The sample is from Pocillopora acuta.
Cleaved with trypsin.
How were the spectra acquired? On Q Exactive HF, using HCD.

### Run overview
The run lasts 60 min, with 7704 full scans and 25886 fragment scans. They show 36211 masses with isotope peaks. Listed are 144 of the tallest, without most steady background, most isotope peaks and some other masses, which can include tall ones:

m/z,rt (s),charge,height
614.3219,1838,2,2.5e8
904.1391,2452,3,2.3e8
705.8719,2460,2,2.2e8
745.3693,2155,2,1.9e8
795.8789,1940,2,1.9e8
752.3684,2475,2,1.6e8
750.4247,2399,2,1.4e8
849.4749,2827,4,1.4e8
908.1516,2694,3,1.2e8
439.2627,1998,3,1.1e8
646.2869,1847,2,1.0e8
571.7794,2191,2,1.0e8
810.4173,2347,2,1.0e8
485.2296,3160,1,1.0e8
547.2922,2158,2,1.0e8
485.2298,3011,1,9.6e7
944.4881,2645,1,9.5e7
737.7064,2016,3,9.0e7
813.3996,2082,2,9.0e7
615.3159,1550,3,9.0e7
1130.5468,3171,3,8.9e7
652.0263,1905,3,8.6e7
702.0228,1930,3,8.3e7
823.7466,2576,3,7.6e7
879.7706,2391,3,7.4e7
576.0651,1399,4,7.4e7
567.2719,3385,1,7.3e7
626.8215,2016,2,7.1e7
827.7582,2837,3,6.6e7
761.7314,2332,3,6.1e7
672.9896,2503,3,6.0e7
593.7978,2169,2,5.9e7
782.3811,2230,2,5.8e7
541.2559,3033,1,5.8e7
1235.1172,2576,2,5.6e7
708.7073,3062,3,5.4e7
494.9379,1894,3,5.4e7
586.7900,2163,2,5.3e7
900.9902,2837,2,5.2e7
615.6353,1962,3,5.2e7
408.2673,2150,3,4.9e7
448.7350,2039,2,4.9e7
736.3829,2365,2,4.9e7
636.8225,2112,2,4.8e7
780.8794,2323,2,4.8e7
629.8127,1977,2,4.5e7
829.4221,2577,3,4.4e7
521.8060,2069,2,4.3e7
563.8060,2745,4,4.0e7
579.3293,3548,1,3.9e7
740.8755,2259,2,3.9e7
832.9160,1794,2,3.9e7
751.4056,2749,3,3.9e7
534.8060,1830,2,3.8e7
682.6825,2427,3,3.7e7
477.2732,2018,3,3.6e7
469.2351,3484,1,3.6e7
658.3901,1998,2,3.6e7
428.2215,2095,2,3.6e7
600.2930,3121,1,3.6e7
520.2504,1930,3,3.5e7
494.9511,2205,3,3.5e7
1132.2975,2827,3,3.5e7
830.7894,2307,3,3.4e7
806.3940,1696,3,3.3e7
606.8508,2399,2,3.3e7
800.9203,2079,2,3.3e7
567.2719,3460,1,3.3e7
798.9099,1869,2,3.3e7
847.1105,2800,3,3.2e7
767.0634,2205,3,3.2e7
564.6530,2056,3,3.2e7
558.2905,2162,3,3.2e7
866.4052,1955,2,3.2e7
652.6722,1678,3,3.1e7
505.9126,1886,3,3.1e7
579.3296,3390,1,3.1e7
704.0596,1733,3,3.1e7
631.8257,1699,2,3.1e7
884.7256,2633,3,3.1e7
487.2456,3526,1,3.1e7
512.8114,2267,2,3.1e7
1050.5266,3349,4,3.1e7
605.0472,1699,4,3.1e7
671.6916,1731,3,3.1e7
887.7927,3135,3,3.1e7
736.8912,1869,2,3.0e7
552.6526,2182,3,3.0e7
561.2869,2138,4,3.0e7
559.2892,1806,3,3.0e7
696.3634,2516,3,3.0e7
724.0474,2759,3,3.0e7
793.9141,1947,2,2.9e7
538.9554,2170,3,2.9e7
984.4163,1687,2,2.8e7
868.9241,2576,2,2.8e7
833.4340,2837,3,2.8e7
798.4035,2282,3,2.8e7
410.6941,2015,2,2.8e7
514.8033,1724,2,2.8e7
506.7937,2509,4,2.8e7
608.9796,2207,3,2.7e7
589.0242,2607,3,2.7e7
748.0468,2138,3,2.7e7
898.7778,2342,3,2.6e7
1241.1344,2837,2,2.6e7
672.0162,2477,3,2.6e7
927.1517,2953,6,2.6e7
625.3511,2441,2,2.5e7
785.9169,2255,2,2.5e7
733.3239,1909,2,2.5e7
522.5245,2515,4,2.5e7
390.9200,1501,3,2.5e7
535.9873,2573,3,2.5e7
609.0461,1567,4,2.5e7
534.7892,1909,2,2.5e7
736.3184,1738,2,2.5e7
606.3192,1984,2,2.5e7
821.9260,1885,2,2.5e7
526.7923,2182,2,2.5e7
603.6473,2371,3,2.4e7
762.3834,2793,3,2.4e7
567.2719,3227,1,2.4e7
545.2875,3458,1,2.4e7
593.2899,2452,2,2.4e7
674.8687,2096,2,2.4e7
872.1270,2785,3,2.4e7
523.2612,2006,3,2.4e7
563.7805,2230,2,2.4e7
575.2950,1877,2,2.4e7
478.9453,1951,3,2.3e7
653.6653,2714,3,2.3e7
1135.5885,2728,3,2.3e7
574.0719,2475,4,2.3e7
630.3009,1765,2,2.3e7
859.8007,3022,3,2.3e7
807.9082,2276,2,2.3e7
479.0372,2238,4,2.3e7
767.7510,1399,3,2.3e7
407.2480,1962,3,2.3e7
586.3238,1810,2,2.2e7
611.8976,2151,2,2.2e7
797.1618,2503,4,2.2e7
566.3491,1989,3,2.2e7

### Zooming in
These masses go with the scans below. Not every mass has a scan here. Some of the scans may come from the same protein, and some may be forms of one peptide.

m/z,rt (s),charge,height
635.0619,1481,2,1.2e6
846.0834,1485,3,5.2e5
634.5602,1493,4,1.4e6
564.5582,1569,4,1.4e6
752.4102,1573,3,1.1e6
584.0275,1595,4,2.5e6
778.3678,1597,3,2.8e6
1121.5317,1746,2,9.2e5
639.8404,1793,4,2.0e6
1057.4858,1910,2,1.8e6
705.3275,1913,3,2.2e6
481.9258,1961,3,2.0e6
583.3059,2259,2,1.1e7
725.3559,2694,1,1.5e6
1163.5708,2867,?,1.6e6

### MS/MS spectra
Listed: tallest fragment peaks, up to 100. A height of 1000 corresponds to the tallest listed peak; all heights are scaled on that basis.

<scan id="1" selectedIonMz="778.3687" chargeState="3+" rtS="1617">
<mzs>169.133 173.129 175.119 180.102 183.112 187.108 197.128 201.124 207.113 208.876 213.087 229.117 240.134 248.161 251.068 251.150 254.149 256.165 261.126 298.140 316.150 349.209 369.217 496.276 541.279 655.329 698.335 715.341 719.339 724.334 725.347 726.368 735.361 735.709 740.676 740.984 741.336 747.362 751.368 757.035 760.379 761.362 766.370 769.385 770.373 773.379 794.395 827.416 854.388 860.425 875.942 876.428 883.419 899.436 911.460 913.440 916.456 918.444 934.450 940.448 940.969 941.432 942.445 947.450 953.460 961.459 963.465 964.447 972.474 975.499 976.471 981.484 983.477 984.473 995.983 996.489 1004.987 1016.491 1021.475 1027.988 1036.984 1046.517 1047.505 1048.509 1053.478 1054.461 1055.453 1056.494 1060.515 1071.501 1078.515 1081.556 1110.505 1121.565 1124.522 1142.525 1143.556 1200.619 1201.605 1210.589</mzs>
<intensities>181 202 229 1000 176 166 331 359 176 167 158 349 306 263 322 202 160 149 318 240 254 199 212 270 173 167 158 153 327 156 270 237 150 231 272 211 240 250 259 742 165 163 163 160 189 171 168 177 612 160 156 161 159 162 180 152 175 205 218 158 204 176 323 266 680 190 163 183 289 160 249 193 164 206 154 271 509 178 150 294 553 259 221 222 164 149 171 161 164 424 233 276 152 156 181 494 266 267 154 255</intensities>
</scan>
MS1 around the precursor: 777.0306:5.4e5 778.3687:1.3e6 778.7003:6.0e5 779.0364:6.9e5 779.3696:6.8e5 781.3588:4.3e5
Ion assignments:
mz,ion
248.161,y2
349.209,y3
496.276,y4
725.347,y6
854.388,y7
953.460,y8
1081.556,y9
541.279,y9^2+
1210.589,y10
655.329,y11^2+
972.474,y16^2+
1036.984,y17^2+
1110.505,y18^2+
740.676,y18^3+
261.126,b2
899.436,y15-NH3^2+
963.465,y16-H2O^2+
1004.987,y17-CH4SO^2+
1027.988,y17-H2O^2+
197.128,b2-CH4SO
757.035,parent-CH4SO^3+
Hits:
1. IM[Oxidation]EETM[Oxidation]KEVEKVENDFTTK, 99%

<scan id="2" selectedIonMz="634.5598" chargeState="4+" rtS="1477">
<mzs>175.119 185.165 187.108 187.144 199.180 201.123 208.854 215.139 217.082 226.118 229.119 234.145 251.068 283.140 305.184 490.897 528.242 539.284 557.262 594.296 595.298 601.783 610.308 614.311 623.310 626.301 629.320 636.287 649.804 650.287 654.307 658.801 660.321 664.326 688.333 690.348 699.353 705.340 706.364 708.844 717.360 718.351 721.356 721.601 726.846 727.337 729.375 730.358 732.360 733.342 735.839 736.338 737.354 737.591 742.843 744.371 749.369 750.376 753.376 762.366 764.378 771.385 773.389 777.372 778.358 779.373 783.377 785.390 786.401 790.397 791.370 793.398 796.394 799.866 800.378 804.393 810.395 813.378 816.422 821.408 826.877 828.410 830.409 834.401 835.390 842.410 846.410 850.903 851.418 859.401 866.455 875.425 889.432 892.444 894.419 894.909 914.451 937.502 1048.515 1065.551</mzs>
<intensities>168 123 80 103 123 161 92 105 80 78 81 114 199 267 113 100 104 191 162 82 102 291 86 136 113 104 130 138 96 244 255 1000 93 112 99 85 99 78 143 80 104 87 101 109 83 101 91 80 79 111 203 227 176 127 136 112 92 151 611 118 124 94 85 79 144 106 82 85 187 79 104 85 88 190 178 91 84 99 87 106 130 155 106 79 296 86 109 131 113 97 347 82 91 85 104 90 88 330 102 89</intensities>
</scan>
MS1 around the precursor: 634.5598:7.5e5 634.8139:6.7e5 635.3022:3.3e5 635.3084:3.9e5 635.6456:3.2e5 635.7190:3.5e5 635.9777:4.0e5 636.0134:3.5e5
Ion assignments:
mz,ion
234.145,y2
305.184,y3
539.284,y5
654.307,y6
753.376,y7
866.455,y8
937.502,y9
1065.551,y10
610.308,y12^2+
914.451,b7
601.783,b10^2+
658.801,b11^2+
735.839,b13^2+
490.897,b13^3+
799.866,b14^2+
835.390,b15^2+
557.262,b15^3+
736.338,y7-NH3
1048.515,y10-NH3
649.804,b11-H2O^2+
650.287,b11-NH3^2+
726.846,b13-H2O^2+
727.337,b13-NH3^2+
791.370,b14-NH3^2+
826.877,b15-NH3^2+
217.082,int. ES
283.140,int. PGQ
Hits:
1. HRKFESESSNNPGQAIVDYAASK, 99%

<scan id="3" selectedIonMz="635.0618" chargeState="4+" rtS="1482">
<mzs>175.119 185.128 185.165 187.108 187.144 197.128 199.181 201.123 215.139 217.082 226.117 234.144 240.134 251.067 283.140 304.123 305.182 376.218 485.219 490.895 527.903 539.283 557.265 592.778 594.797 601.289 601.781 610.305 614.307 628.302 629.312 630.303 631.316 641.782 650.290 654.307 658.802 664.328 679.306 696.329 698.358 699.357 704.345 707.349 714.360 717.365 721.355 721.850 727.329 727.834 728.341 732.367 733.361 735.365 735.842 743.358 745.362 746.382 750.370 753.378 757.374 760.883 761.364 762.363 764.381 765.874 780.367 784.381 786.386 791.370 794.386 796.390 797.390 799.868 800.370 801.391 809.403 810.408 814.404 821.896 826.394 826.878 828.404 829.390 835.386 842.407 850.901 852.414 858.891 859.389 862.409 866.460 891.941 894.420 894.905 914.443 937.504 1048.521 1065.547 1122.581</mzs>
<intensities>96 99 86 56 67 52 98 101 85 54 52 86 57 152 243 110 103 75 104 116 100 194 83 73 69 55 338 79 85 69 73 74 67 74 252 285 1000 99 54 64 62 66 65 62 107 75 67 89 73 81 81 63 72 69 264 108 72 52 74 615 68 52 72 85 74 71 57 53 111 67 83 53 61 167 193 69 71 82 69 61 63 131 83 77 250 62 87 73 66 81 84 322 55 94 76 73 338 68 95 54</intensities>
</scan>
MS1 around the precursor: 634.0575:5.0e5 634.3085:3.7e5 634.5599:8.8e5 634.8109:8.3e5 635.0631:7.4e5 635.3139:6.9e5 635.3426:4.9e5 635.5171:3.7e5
Ion assignments:
mz,ion
234.144,y2
305.182,y3
376.218,y4
539.283,y5
654.307,y6
753.378,y7
866.460,y8
937.504,y9
1065.547,y10
1122.581,y11
914.443,b7
601.781,b10^2+
658.802,b11^2+
735.842,b13^2+
490.895,b13^3+
799.868,b14^2+
835.386,b15^2+
557.265,b15^3+
891.941,b16^2+
735.365,y7-H2O
1048.521,y10-NH3
592.778,b10-H2O^2+
650.290,b11-NH3^2+
727.329,b13-NH3^2+
826.394,b15-H2O^2+
826.878,b15-NH3^2+
630.303,parent-NH3^4+
185.128,int. AI
217.082,int. ES
283.140,int. PGQ
727.834,b13-NH3^2+ isotope
728.341,b13-NH3^2+ 2nd isotope
800.370,b14^2+ isotope
Hits:
1. HRKFESESSNNPGQAIVDYAASK isolated at M+2, 99%

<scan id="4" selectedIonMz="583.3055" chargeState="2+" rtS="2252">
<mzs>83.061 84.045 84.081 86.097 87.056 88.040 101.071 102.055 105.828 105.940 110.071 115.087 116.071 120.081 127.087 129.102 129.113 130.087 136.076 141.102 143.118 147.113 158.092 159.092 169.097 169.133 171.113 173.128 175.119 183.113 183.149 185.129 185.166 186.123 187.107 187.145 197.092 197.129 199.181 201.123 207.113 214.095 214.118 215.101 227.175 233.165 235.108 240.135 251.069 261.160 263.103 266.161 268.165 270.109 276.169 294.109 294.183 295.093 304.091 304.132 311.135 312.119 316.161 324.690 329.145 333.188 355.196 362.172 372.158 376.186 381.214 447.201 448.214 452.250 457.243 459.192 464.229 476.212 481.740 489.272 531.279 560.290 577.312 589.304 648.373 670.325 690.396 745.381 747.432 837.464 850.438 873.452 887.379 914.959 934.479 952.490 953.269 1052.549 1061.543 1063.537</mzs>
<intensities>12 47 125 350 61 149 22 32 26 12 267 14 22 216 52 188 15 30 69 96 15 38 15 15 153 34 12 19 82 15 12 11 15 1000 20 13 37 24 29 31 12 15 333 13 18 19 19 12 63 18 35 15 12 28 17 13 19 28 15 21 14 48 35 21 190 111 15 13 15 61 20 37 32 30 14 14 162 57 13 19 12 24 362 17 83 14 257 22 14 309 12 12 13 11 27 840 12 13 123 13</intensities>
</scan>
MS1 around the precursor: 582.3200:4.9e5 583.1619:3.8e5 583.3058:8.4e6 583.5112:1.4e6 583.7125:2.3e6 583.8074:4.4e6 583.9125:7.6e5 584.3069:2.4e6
Ion assignments:
mz,ion
175.119,y1
276.169,y2
333.188,y3
464.229,y4
577.312,y5
690.396,y6
837.464,y7
952.490,y8
214.118,b2
329.145,b3
476.212,b4
158.092,y1-NH3
316.161,y3-NH3
447.201,y4-NH3
560.290,y5-NH3
934.479,y8-H2O
197.092,b2-NH3
311.135,b3-H2O
312.119,b3-NH3
87.056,a1
186.123,a2
187.107,int. VD-CO
199.181,int. II-CO
215.101,int. VD
227.175,int. II
233.165,int. FI-CO
235.108,int. DF-CO
261.160,int. FI
263.103,int. DF
362.172,int. VDF
376.186,int. DFI
489.272,int. DFII
86.097,immonium L/I
88.040,immonium D
120.081,immonium F
129.113,immonium R
Hits:
1. NVDFIIMGTR, 99%

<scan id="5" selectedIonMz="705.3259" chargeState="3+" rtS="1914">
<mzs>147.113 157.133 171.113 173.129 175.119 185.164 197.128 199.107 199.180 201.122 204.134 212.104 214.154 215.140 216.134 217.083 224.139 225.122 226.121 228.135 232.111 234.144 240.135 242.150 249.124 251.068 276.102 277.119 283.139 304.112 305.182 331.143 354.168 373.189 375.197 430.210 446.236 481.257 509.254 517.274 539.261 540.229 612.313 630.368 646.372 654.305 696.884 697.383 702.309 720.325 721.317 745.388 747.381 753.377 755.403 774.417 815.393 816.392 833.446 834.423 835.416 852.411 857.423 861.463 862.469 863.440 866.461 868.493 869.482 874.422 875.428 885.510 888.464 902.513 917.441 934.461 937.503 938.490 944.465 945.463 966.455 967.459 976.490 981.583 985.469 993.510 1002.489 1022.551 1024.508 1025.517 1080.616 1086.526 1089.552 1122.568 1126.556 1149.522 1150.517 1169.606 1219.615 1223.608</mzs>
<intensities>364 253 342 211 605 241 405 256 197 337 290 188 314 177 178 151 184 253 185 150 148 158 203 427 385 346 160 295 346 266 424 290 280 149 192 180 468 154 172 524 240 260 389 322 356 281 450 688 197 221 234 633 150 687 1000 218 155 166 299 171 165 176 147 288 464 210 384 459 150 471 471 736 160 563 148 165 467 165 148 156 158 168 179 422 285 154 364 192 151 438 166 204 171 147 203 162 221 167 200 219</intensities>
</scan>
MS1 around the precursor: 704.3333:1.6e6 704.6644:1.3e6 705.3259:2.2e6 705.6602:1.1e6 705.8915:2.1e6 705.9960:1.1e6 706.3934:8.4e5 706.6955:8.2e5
Relative to scan 2, the neutral mass is about 421.25 Da lighter. The peaks in common include that scan's y2, y3, y6, y7, y8 and y9.
Ion assignments:
mz,ion
147.113,y1
234.144,y2
305.182,y3
654.305,y6
753.377,y7
866.461,y8
937.503,y9
1122.568,y11
277.119,b2
216.134,y2-H2O
249.124,a2
Hits:
1. FESESSNNPGQAIVDYAASK, 90%
Probably mixed in: QLEADYLQM[Oxidation]QEDLAAAER [z=3] - y1 175.119, b2 242.150, y3 375.197, y4 446.236, y5 517.274, y7 745.388, y8 874.422, y9 1002.489, y10 1149.522

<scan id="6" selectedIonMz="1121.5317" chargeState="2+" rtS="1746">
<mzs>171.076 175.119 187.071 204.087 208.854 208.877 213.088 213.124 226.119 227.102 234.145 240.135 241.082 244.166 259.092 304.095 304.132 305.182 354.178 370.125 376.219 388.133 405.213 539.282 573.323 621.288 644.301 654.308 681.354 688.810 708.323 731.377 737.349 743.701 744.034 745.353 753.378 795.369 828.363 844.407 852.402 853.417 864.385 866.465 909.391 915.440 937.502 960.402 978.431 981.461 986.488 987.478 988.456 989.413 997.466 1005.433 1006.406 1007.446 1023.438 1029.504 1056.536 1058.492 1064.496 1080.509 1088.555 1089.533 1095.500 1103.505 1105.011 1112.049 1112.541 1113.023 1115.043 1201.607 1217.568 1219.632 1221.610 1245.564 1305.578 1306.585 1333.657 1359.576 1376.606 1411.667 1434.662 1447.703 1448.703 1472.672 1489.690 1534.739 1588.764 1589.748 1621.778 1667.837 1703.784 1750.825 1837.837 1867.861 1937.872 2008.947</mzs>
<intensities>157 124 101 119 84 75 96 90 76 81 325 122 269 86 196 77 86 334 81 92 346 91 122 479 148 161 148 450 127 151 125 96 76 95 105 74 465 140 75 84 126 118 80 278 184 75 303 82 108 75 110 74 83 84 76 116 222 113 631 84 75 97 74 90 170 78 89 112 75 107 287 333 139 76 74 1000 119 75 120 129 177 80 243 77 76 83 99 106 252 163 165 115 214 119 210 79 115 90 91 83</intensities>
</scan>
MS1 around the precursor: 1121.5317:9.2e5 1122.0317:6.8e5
Relative to scan 5, this peptide measures about 128.09 Da heavier. Shared peaks include that scan's y2, y3, y6, y7, y8 and y9. Shifted by that mass: scan 5's b2 to 405.213 (b3 here).
Ion assignments:
mz,ion
234.145,y2
305.182,y3
376.219,y4
539.282,y5
654.308,y6
753.378,y7
866.465,y8
937.502,y9
1219.632,y12
1333.657,y13
1447.703,y14
1534.739,y15
1621.778,y16
1750.825,y17
1837.837,y18
405.213,b3
621.288,b5
708.323,b6
909.391,b8
1023.438,b9
1305.578,b12
1376.606,b13
688.810,b13^2+
1489.690,b14
745.353,b14^2+
1588.764,b15
1703.784,b16
852.402,b16^2+
1937.872,b18
2008.947,b19
1201.607,y12-H2O
1005.433,b9-H2O
1006.406,b9-NH3
1359.576,b13-NH3
1472.672,b14-NH3
1112.541,parent-H2O^2+
1113.023,parent-NH3^2+
354.178,int. PGQA
1306.585,b12 isotope
1448.703,y14 isotope
Hits:
1. KFESESSNNPGQAIVDYAASK, 99%

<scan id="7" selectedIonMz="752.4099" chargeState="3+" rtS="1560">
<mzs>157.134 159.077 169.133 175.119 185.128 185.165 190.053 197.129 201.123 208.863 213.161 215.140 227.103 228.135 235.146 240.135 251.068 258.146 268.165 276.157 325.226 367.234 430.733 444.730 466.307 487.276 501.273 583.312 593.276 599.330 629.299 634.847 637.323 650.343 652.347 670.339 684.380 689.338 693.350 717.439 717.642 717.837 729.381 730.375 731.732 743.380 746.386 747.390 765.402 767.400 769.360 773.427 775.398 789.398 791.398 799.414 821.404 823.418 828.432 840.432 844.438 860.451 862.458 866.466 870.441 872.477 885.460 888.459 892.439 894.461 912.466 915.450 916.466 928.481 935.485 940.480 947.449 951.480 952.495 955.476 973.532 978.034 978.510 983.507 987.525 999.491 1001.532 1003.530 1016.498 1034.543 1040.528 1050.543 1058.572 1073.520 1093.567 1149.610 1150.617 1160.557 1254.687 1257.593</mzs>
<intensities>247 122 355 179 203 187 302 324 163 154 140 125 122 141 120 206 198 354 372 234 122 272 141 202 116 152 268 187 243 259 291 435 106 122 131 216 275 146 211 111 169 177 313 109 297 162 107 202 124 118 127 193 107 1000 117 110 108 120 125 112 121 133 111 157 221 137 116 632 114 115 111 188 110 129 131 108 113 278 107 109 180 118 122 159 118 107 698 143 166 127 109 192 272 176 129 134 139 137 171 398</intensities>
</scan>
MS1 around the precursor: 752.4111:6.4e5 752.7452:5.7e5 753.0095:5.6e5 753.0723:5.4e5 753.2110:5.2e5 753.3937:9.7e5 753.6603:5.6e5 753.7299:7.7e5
Ion assignments:
mz,ion
593.276,y5
789.398,y7
987.525,y9
1058.572,y10
1254.687,y12
650.343,b5
888.459,b7
444.730,b7^2+
1001.532,b8
501.273,b8^2+
599.330,b10^2+
634.847,b11^2+
684.380,b12^2+
870.441,b7-H2O
983.507,b8-H2O
773.427,b14-H2O^2+
235.146,a2
860.451,a7
973.532,a8
268.165,int. PVA
325.226,int. PVK
367.234,int. PVAV
487.276,int. VLHH
583.312,int. PVKEE
670.339,int. PVKEES
Hits:
1. YVLHHTHIPVAVVPVKEEST, 85%

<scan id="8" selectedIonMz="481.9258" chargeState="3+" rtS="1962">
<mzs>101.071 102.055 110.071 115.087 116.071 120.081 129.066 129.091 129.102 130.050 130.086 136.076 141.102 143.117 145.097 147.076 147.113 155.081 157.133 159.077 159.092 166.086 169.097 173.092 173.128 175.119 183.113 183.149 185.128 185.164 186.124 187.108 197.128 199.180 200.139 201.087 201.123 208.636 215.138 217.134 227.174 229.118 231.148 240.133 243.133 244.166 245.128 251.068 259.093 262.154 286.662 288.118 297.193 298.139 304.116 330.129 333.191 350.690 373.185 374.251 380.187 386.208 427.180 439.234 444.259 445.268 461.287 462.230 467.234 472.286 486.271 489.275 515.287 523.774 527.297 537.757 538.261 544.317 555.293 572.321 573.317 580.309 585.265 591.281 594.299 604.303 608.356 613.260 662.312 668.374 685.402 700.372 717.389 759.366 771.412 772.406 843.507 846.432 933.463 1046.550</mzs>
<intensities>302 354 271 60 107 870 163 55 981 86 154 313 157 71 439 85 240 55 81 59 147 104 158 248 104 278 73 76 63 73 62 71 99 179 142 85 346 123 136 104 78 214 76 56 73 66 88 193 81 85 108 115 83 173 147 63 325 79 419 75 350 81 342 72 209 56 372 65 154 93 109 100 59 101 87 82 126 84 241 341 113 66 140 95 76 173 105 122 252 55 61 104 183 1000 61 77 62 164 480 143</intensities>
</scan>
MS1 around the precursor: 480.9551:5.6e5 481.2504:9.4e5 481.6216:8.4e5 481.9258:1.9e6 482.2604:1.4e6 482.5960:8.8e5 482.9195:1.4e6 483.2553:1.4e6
Ion assignments:
mz,ion
147.113,y1
333.191,y2
462.230,y3
591.281,y4
662.312,y5
759.366,y6
380.187,y6^2+
200.139,b2
297.193,b3
444.259,b4
572.321,b5
286.662,b5^2+
685.402,b6
129.102,y1-H2O
130.086,y1-NH3
183.113,b2-NH3
555.293,b5-NH3
668.374,b6-NH3
298.139,int. PAE
330.129,int. AEE
373.185,int. PFQ
427.180,int. PAEE
486.271,int. PFQL
613.260,int. PAEEW
101.071,immonium Q
102.055,immonium E
120.081,immonium F
159.092,immonium W
Hits:
1. KAPFQLPAEEWK, 99%

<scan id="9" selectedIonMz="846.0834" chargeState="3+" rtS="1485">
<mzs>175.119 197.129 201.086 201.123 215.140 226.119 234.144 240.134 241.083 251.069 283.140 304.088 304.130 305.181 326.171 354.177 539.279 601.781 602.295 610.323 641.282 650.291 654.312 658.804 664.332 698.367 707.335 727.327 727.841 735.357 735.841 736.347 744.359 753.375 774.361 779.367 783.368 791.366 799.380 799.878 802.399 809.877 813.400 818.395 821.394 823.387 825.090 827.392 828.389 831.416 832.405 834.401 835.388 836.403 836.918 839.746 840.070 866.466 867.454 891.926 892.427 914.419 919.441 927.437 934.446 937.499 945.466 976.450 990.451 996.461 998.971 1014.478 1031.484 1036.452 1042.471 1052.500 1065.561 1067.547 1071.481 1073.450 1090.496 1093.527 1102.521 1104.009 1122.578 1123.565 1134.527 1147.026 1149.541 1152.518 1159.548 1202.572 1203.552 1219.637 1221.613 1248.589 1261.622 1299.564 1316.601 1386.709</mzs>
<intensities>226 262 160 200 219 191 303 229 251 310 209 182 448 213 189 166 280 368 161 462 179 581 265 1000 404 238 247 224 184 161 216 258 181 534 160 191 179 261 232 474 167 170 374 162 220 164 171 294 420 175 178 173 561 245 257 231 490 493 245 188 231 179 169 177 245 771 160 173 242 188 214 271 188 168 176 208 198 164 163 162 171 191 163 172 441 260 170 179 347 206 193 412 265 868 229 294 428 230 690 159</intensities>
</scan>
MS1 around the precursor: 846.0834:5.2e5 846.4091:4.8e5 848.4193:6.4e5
Ion assignments:
mz,ion
234.144,y2
305.181,y3
539.279,y5
654.312,y6
753.375,y7
866.466,y8
937.499,y9
1065.561,y10
1122.578,y11
1219.637,y12
610.323,y12^2+
919.441,y18^2+
698.367,b5
1202.572,b10
601.781,b10^2+
1316.601,b11
658.804,b11^2+
707.335,b12^2+
735.841,b13^2+
799.878,b14^2+
835.388,b15^2+
891.926,b16^2+
998.971,b18^2+
735.357,y7-H2O
736.347,y7-NH3
802.399,y16-H2O^2+
1071.481,b9-NH3
1299.564,b11-NH3
650.291,b11-NH3^2+
727.327,b13-NH3^2+
791.366,b14-NH3^2+
990.451,b18-NH3^2+
839.746,parent-H2O^3+
840.070,parent-NH3^3+
283.140,int. PGQ
354.177,int. PGQA
892.427,b16^2+ isotope
Hits:
1. HRKFESESSNNPGQAIVDYAASK isolated at M+1, 99%

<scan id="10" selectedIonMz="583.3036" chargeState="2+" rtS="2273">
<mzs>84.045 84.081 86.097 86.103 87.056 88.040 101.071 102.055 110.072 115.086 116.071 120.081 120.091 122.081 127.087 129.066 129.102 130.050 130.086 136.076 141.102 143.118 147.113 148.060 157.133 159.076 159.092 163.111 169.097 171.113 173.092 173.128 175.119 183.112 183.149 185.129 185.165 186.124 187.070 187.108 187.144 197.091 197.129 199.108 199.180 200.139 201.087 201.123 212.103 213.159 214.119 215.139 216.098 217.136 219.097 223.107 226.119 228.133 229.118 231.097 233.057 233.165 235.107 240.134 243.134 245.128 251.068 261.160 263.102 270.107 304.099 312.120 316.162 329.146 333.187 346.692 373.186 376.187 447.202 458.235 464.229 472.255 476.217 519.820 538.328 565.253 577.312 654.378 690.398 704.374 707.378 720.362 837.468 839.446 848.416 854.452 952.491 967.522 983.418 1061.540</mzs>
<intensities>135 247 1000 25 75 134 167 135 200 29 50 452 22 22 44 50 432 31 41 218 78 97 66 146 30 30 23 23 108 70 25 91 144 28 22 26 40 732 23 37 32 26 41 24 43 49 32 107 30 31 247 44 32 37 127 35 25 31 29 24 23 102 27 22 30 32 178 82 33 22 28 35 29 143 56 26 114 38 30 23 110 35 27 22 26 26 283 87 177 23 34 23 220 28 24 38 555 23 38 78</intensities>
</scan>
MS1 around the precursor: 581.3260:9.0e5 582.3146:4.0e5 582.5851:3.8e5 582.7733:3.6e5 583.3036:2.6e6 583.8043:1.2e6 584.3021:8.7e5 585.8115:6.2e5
The same precursor as scan 4 and at about the same time. Recurring here: that scan's b4, y1, y3, y4, y5, y6, y7 and y8.
Ion assignments:
mz,ion
175.119,y1
333.187,y3
464.229,y4
577.312,y5
690.398,y6
837.468,y7
952.491,y8
214.119,b2
329.146,b3
476.217,b4
316.162,y3-NH3
447.202,y4-NH3
197.091,b2-NH3
312.120,b3-NH3
87.056,a1
186.124,a2
159.076,int. GT
233.165,int. FI-CO
235.107,int. DF-CO
261.160,int. FI
263.102,int. DF
376.187,int. DFI
86.097,immonium L/I
88.040,immonium D
120.081,immonium F
Hits:
1. NVDFIIMGTR, 99%

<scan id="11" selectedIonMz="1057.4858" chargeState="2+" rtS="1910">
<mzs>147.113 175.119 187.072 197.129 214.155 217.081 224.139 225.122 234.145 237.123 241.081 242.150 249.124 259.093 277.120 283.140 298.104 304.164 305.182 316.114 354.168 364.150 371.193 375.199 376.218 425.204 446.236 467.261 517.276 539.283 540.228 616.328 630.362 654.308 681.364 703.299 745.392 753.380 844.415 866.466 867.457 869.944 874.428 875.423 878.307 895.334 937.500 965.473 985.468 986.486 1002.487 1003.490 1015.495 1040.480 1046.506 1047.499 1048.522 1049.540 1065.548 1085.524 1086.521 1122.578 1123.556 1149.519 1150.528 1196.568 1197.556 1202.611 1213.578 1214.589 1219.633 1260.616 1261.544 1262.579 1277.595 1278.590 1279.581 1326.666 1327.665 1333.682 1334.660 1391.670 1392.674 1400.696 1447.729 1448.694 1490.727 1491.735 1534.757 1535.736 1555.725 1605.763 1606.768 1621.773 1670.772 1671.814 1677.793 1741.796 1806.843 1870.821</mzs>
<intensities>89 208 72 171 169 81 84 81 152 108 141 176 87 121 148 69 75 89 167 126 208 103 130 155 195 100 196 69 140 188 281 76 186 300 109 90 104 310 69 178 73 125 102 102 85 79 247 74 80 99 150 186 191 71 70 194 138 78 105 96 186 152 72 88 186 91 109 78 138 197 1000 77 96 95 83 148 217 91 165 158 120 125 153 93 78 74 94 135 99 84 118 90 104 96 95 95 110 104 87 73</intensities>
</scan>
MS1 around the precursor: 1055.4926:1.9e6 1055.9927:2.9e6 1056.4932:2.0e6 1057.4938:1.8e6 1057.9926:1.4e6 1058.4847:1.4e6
Same neutral mass as scan 5, at another charge and at about the same time. Recurring here: scan 5's y1, y2, y3, y6, y7, y8, y9 and y11.
Ion assignments:
mz,ion
147.113,y1
234.145,y2
305.182,y3
376.218,y4
539.283,y5
654.308,y6
753.380,y7
866.466,y8
937.500,y9
1065.548,y10
1122.578,y11
1219.633,y12
1333.682,y13
1447.729,y14
1534.757,y15
1621.773,y16
277.120,b2
364.150,b3
895.334,b8
1048.522,y10-NH3
1202.611,y12-NH3
878.307,b8-NH3
249.124,a2
283.140,int. PGQ
467.261,int. PGQAI
Hits:
1. FESESSNNPGQAIVDYAASK, 99%

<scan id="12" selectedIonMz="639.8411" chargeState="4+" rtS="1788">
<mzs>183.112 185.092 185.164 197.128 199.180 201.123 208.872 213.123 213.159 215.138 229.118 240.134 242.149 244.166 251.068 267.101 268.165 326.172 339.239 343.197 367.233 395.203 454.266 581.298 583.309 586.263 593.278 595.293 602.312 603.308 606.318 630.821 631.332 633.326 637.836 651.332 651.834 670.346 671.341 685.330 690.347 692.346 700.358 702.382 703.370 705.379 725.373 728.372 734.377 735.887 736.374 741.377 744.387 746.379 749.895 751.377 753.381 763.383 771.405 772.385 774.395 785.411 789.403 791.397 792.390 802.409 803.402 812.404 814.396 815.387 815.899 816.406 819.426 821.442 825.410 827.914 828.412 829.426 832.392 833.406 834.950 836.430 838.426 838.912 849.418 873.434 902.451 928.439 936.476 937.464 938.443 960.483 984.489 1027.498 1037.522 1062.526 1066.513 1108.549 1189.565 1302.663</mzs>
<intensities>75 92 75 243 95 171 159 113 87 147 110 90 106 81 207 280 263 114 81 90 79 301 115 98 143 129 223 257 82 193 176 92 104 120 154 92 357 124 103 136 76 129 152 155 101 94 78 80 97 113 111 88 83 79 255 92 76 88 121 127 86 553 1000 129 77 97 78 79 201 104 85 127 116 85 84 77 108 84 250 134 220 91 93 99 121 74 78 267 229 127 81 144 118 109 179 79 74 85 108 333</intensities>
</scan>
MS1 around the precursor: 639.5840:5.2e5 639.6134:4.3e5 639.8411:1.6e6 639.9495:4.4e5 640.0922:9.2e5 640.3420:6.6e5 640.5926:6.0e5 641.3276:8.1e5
Relative to scan 7, the neutral mass is about 301.13 Da heavier. The peaks in common include scan 7's y5 and y7. Moved by the same mass, divided by the ion's charge: that scan's b7 to 1189.565 (b10 here), b7^2+ to 595.293 (b10^2+ here), b8 to 1302.663 (b11 here), b8^2+ to 651.834 (b11^2+ here), b10^2+ to 749.895 (b13^2+ here).
Ion assignments:
mz,ion
593.278,y5
692.346,y6
789.403,y7
395.203,y7^2+
1189.565,b10
595.293,b10^2+
1302.663,b11
651.834,b11^2+
700.358,b12^2+
749.895,b13^2+
785.411,b14^2+
834.950,b15^2+
268.165,int. PVA
367.233,int. PVAV
454.266,int. PVKE
583.309,int. PVKEE
670.346,int. PVKEES
Hits:
1. VSDYVLHHTHIPVAVVPVKEEST, 90%

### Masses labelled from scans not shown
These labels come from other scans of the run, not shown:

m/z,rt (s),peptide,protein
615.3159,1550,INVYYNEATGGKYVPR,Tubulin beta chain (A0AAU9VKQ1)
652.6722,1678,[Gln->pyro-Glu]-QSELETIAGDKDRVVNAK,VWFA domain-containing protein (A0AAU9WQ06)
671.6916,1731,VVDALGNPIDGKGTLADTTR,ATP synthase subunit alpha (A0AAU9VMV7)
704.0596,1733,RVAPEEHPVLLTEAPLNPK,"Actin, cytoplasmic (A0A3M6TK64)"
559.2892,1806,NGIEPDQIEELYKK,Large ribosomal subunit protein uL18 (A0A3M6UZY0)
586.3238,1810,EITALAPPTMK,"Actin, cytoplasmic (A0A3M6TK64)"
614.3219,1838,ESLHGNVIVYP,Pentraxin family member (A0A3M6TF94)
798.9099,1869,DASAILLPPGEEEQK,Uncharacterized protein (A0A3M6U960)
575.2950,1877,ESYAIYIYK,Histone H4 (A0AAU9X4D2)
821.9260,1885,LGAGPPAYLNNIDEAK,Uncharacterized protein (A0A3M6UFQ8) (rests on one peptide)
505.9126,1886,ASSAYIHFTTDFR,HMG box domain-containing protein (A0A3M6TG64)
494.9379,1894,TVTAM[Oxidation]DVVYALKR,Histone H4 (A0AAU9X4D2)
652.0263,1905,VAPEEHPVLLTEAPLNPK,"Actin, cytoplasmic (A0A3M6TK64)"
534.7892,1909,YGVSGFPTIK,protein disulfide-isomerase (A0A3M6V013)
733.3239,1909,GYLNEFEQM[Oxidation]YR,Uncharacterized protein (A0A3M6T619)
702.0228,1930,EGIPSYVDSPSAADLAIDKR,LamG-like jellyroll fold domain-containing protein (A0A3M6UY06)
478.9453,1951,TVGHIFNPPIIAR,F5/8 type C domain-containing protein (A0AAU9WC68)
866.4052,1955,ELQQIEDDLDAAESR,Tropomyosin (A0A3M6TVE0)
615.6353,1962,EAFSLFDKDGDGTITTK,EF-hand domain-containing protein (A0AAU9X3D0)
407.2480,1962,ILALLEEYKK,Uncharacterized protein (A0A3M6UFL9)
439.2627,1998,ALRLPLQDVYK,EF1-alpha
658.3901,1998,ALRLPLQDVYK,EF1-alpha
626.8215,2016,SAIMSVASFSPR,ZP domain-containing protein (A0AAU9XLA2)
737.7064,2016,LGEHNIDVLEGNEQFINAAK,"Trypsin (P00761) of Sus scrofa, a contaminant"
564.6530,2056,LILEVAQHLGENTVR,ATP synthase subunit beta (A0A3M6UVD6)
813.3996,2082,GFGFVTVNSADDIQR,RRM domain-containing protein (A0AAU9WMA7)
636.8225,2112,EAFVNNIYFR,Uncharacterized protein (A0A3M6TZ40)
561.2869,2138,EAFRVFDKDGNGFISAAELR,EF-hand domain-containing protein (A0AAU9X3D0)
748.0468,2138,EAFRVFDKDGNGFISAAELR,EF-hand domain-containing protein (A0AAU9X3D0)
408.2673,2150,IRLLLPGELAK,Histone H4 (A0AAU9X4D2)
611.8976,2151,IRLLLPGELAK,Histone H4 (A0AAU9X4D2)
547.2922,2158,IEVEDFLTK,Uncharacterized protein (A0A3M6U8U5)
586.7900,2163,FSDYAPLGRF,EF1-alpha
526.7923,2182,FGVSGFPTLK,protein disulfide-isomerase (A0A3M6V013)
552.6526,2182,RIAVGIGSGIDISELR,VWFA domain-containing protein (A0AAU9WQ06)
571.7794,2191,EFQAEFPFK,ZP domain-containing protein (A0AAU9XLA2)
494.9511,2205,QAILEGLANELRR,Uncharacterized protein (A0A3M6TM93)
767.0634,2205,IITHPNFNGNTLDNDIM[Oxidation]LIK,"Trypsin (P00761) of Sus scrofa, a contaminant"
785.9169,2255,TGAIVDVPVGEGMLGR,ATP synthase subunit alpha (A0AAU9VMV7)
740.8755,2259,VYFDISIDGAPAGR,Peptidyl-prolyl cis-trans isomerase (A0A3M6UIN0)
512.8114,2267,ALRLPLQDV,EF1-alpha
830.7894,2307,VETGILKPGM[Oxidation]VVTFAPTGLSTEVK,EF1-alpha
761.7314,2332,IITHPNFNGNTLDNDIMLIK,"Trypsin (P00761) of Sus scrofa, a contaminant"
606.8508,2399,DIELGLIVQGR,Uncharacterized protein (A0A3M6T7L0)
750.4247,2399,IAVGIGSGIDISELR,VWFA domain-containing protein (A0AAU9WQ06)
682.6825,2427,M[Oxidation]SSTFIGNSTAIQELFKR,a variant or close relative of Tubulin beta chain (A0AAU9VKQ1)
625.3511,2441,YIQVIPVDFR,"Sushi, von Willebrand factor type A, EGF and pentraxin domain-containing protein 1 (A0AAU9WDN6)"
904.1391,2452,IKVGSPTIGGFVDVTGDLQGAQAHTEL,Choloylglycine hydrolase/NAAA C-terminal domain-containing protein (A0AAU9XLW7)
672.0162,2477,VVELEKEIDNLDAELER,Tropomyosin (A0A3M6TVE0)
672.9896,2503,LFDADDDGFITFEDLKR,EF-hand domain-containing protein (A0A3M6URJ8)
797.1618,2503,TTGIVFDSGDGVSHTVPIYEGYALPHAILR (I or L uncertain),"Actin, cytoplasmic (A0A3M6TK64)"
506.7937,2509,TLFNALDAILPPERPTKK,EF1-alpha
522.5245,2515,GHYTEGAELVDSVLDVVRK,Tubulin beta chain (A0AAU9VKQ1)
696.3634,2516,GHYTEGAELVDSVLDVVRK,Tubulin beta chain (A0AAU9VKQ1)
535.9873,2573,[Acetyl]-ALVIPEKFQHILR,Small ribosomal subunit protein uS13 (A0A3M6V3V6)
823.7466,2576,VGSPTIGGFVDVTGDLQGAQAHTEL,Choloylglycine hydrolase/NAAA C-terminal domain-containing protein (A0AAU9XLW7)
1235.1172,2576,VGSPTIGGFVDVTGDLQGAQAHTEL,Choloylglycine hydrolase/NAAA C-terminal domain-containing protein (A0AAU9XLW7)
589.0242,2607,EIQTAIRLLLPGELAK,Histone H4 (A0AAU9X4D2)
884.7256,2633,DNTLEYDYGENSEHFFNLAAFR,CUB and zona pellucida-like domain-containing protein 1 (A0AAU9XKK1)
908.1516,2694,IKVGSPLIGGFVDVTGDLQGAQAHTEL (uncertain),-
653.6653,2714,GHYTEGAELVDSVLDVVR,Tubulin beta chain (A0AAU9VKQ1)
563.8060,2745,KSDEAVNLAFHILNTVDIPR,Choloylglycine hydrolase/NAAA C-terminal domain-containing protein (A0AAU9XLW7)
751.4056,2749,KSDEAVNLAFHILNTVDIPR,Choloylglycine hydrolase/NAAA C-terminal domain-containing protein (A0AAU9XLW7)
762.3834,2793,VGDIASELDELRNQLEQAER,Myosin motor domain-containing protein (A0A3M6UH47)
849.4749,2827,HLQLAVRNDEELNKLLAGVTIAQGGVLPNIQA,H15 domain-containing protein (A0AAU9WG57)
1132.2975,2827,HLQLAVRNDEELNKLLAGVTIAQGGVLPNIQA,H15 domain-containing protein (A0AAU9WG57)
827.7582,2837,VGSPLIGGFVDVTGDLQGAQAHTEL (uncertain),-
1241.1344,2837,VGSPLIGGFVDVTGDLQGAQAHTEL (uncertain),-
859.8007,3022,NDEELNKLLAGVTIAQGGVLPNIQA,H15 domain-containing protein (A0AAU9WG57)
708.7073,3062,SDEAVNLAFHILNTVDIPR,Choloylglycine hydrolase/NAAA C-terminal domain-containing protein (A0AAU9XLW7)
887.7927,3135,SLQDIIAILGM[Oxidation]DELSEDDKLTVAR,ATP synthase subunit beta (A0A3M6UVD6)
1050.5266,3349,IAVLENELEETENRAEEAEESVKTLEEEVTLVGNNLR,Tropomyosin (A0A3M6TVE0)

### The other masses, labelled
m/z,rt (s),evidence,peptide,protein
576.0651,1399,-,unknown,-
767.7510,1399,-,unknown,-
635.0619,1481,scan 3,HRKFESESSNNPGQAIVDYAASK isolated at M+2,UspA domain-containing protein (A0AAU9WSG8)
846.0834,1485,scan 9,HRKFESESSNNPGQAIVDYAASK isolated at M+1,UspA domain-containing protein (A0AAU9WSG8)
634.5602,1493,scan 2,HRKFESESSNNPGQAIVDYAASK,UspA domain-containing protein (A0AAU9WSG8)
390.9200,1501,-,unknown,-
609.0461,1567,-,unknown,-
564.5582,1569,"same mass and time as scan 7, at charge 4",YVLHHTHIPVAVVPVKEEST,UspA domain-containing protein (A0AAU9WSG8)
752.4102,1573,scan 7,YVLHHTHIPVAVVPVKEEST,UspA domain-containing protein (A0AAU9WSG8)
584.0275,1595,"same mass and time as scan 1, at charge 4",IM[Oxidation]EETM[Oxidation]KEVEKVENDFTTK,UspA domain-containing protein (A0AAU9WSG8)
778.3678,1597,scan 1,IM[Oxidation]EETM[Oxidation]KEVEKVENDFTTK,UspA domain-containing protein (A0AAU9WSG8)
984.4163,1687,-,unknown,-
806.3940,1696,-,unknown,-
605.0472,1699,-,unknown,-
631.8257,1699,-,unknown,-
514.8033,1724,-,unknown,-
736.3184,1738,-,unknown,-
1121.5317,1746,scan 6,KFESESSNNPGQAIVDYAASK,UspA domain-containing protein (A0AAU9WSG8)
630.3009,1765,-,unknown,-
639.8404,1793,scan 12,VSDYVLHHTHIPVAVVPVKEEST,UspA domain-containing protein (A0AAU9WSG8)
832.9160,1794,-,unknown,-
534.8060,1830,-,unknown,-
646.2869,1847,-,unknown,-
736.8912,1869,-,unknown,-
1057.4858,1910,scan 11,FESESSNNPGQAIVDYAASK,UspA domain-containing protein (A0AAU9WSG8)
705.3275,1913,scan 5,FESESSNNPGQAIVDYAASK,UspA domain-containing protein (A0AAU9WSG8)
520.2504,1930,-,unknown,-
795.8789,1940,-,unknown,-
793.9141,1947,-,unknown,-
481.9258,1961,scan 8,KAPFQLPAEEWK,UspA domain-containing protein (A0AAU9WSG8)
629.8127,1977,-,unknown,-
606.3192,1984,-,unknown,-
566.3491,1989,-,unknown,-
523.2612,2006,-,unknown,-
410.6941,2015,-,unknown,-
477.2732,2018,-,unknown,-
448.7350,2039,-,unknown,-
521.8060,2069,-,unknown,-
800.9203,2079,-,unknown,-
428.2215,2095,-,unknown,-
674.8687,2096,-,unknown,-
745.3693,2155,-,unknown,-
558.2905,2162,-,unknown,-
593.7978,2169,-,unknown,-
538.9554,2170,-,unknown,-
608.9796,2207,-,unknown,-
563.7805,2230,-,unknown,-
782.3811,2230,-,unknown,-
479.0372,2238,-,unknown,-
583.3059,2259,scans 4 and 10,NVDFIIMGTR,UspA domain-containing protein (A0AAU9WSG8)
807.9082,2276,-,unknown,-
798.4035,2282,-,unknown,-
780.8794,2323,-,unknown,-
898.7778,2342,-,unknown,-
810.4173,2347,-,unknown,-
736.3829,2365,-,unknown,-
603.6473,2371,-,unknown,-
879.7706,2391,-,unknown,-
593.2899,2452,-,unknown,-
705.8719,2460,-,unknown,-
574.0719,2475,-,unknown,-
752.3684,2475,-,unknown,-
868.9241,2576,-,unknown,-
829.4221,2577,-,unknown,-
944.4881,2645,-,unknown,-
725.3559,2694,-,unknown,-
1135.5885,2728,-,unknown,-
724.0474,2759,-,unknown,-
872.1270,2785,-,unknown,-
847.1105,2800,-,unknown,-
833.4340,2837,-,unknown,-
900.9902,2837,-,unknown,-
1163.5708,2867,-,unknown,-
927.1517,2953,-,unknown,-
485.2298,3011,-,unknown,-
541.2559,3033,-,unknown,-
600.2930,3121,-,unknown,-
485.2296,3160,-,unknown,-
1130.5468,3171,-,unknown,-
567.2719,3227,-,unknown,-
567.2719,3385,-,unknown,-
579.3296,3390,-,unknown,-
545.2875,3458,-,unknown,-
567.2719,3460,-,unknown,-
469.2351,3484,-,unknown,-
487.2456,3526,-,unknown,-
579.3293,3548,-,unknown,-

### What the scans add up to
- Scans 1, 2, 3, 4, 5, 6, 7, 8, 9, 10, 11 and 12: 8 peptides of UspA domain-containing protein (PMEA_00011268, A0AAU9WSG8, Pocillopora meandrina). These scans cover residues 52-63, 65-83, 89-121 and 134-156 of its 156 residues.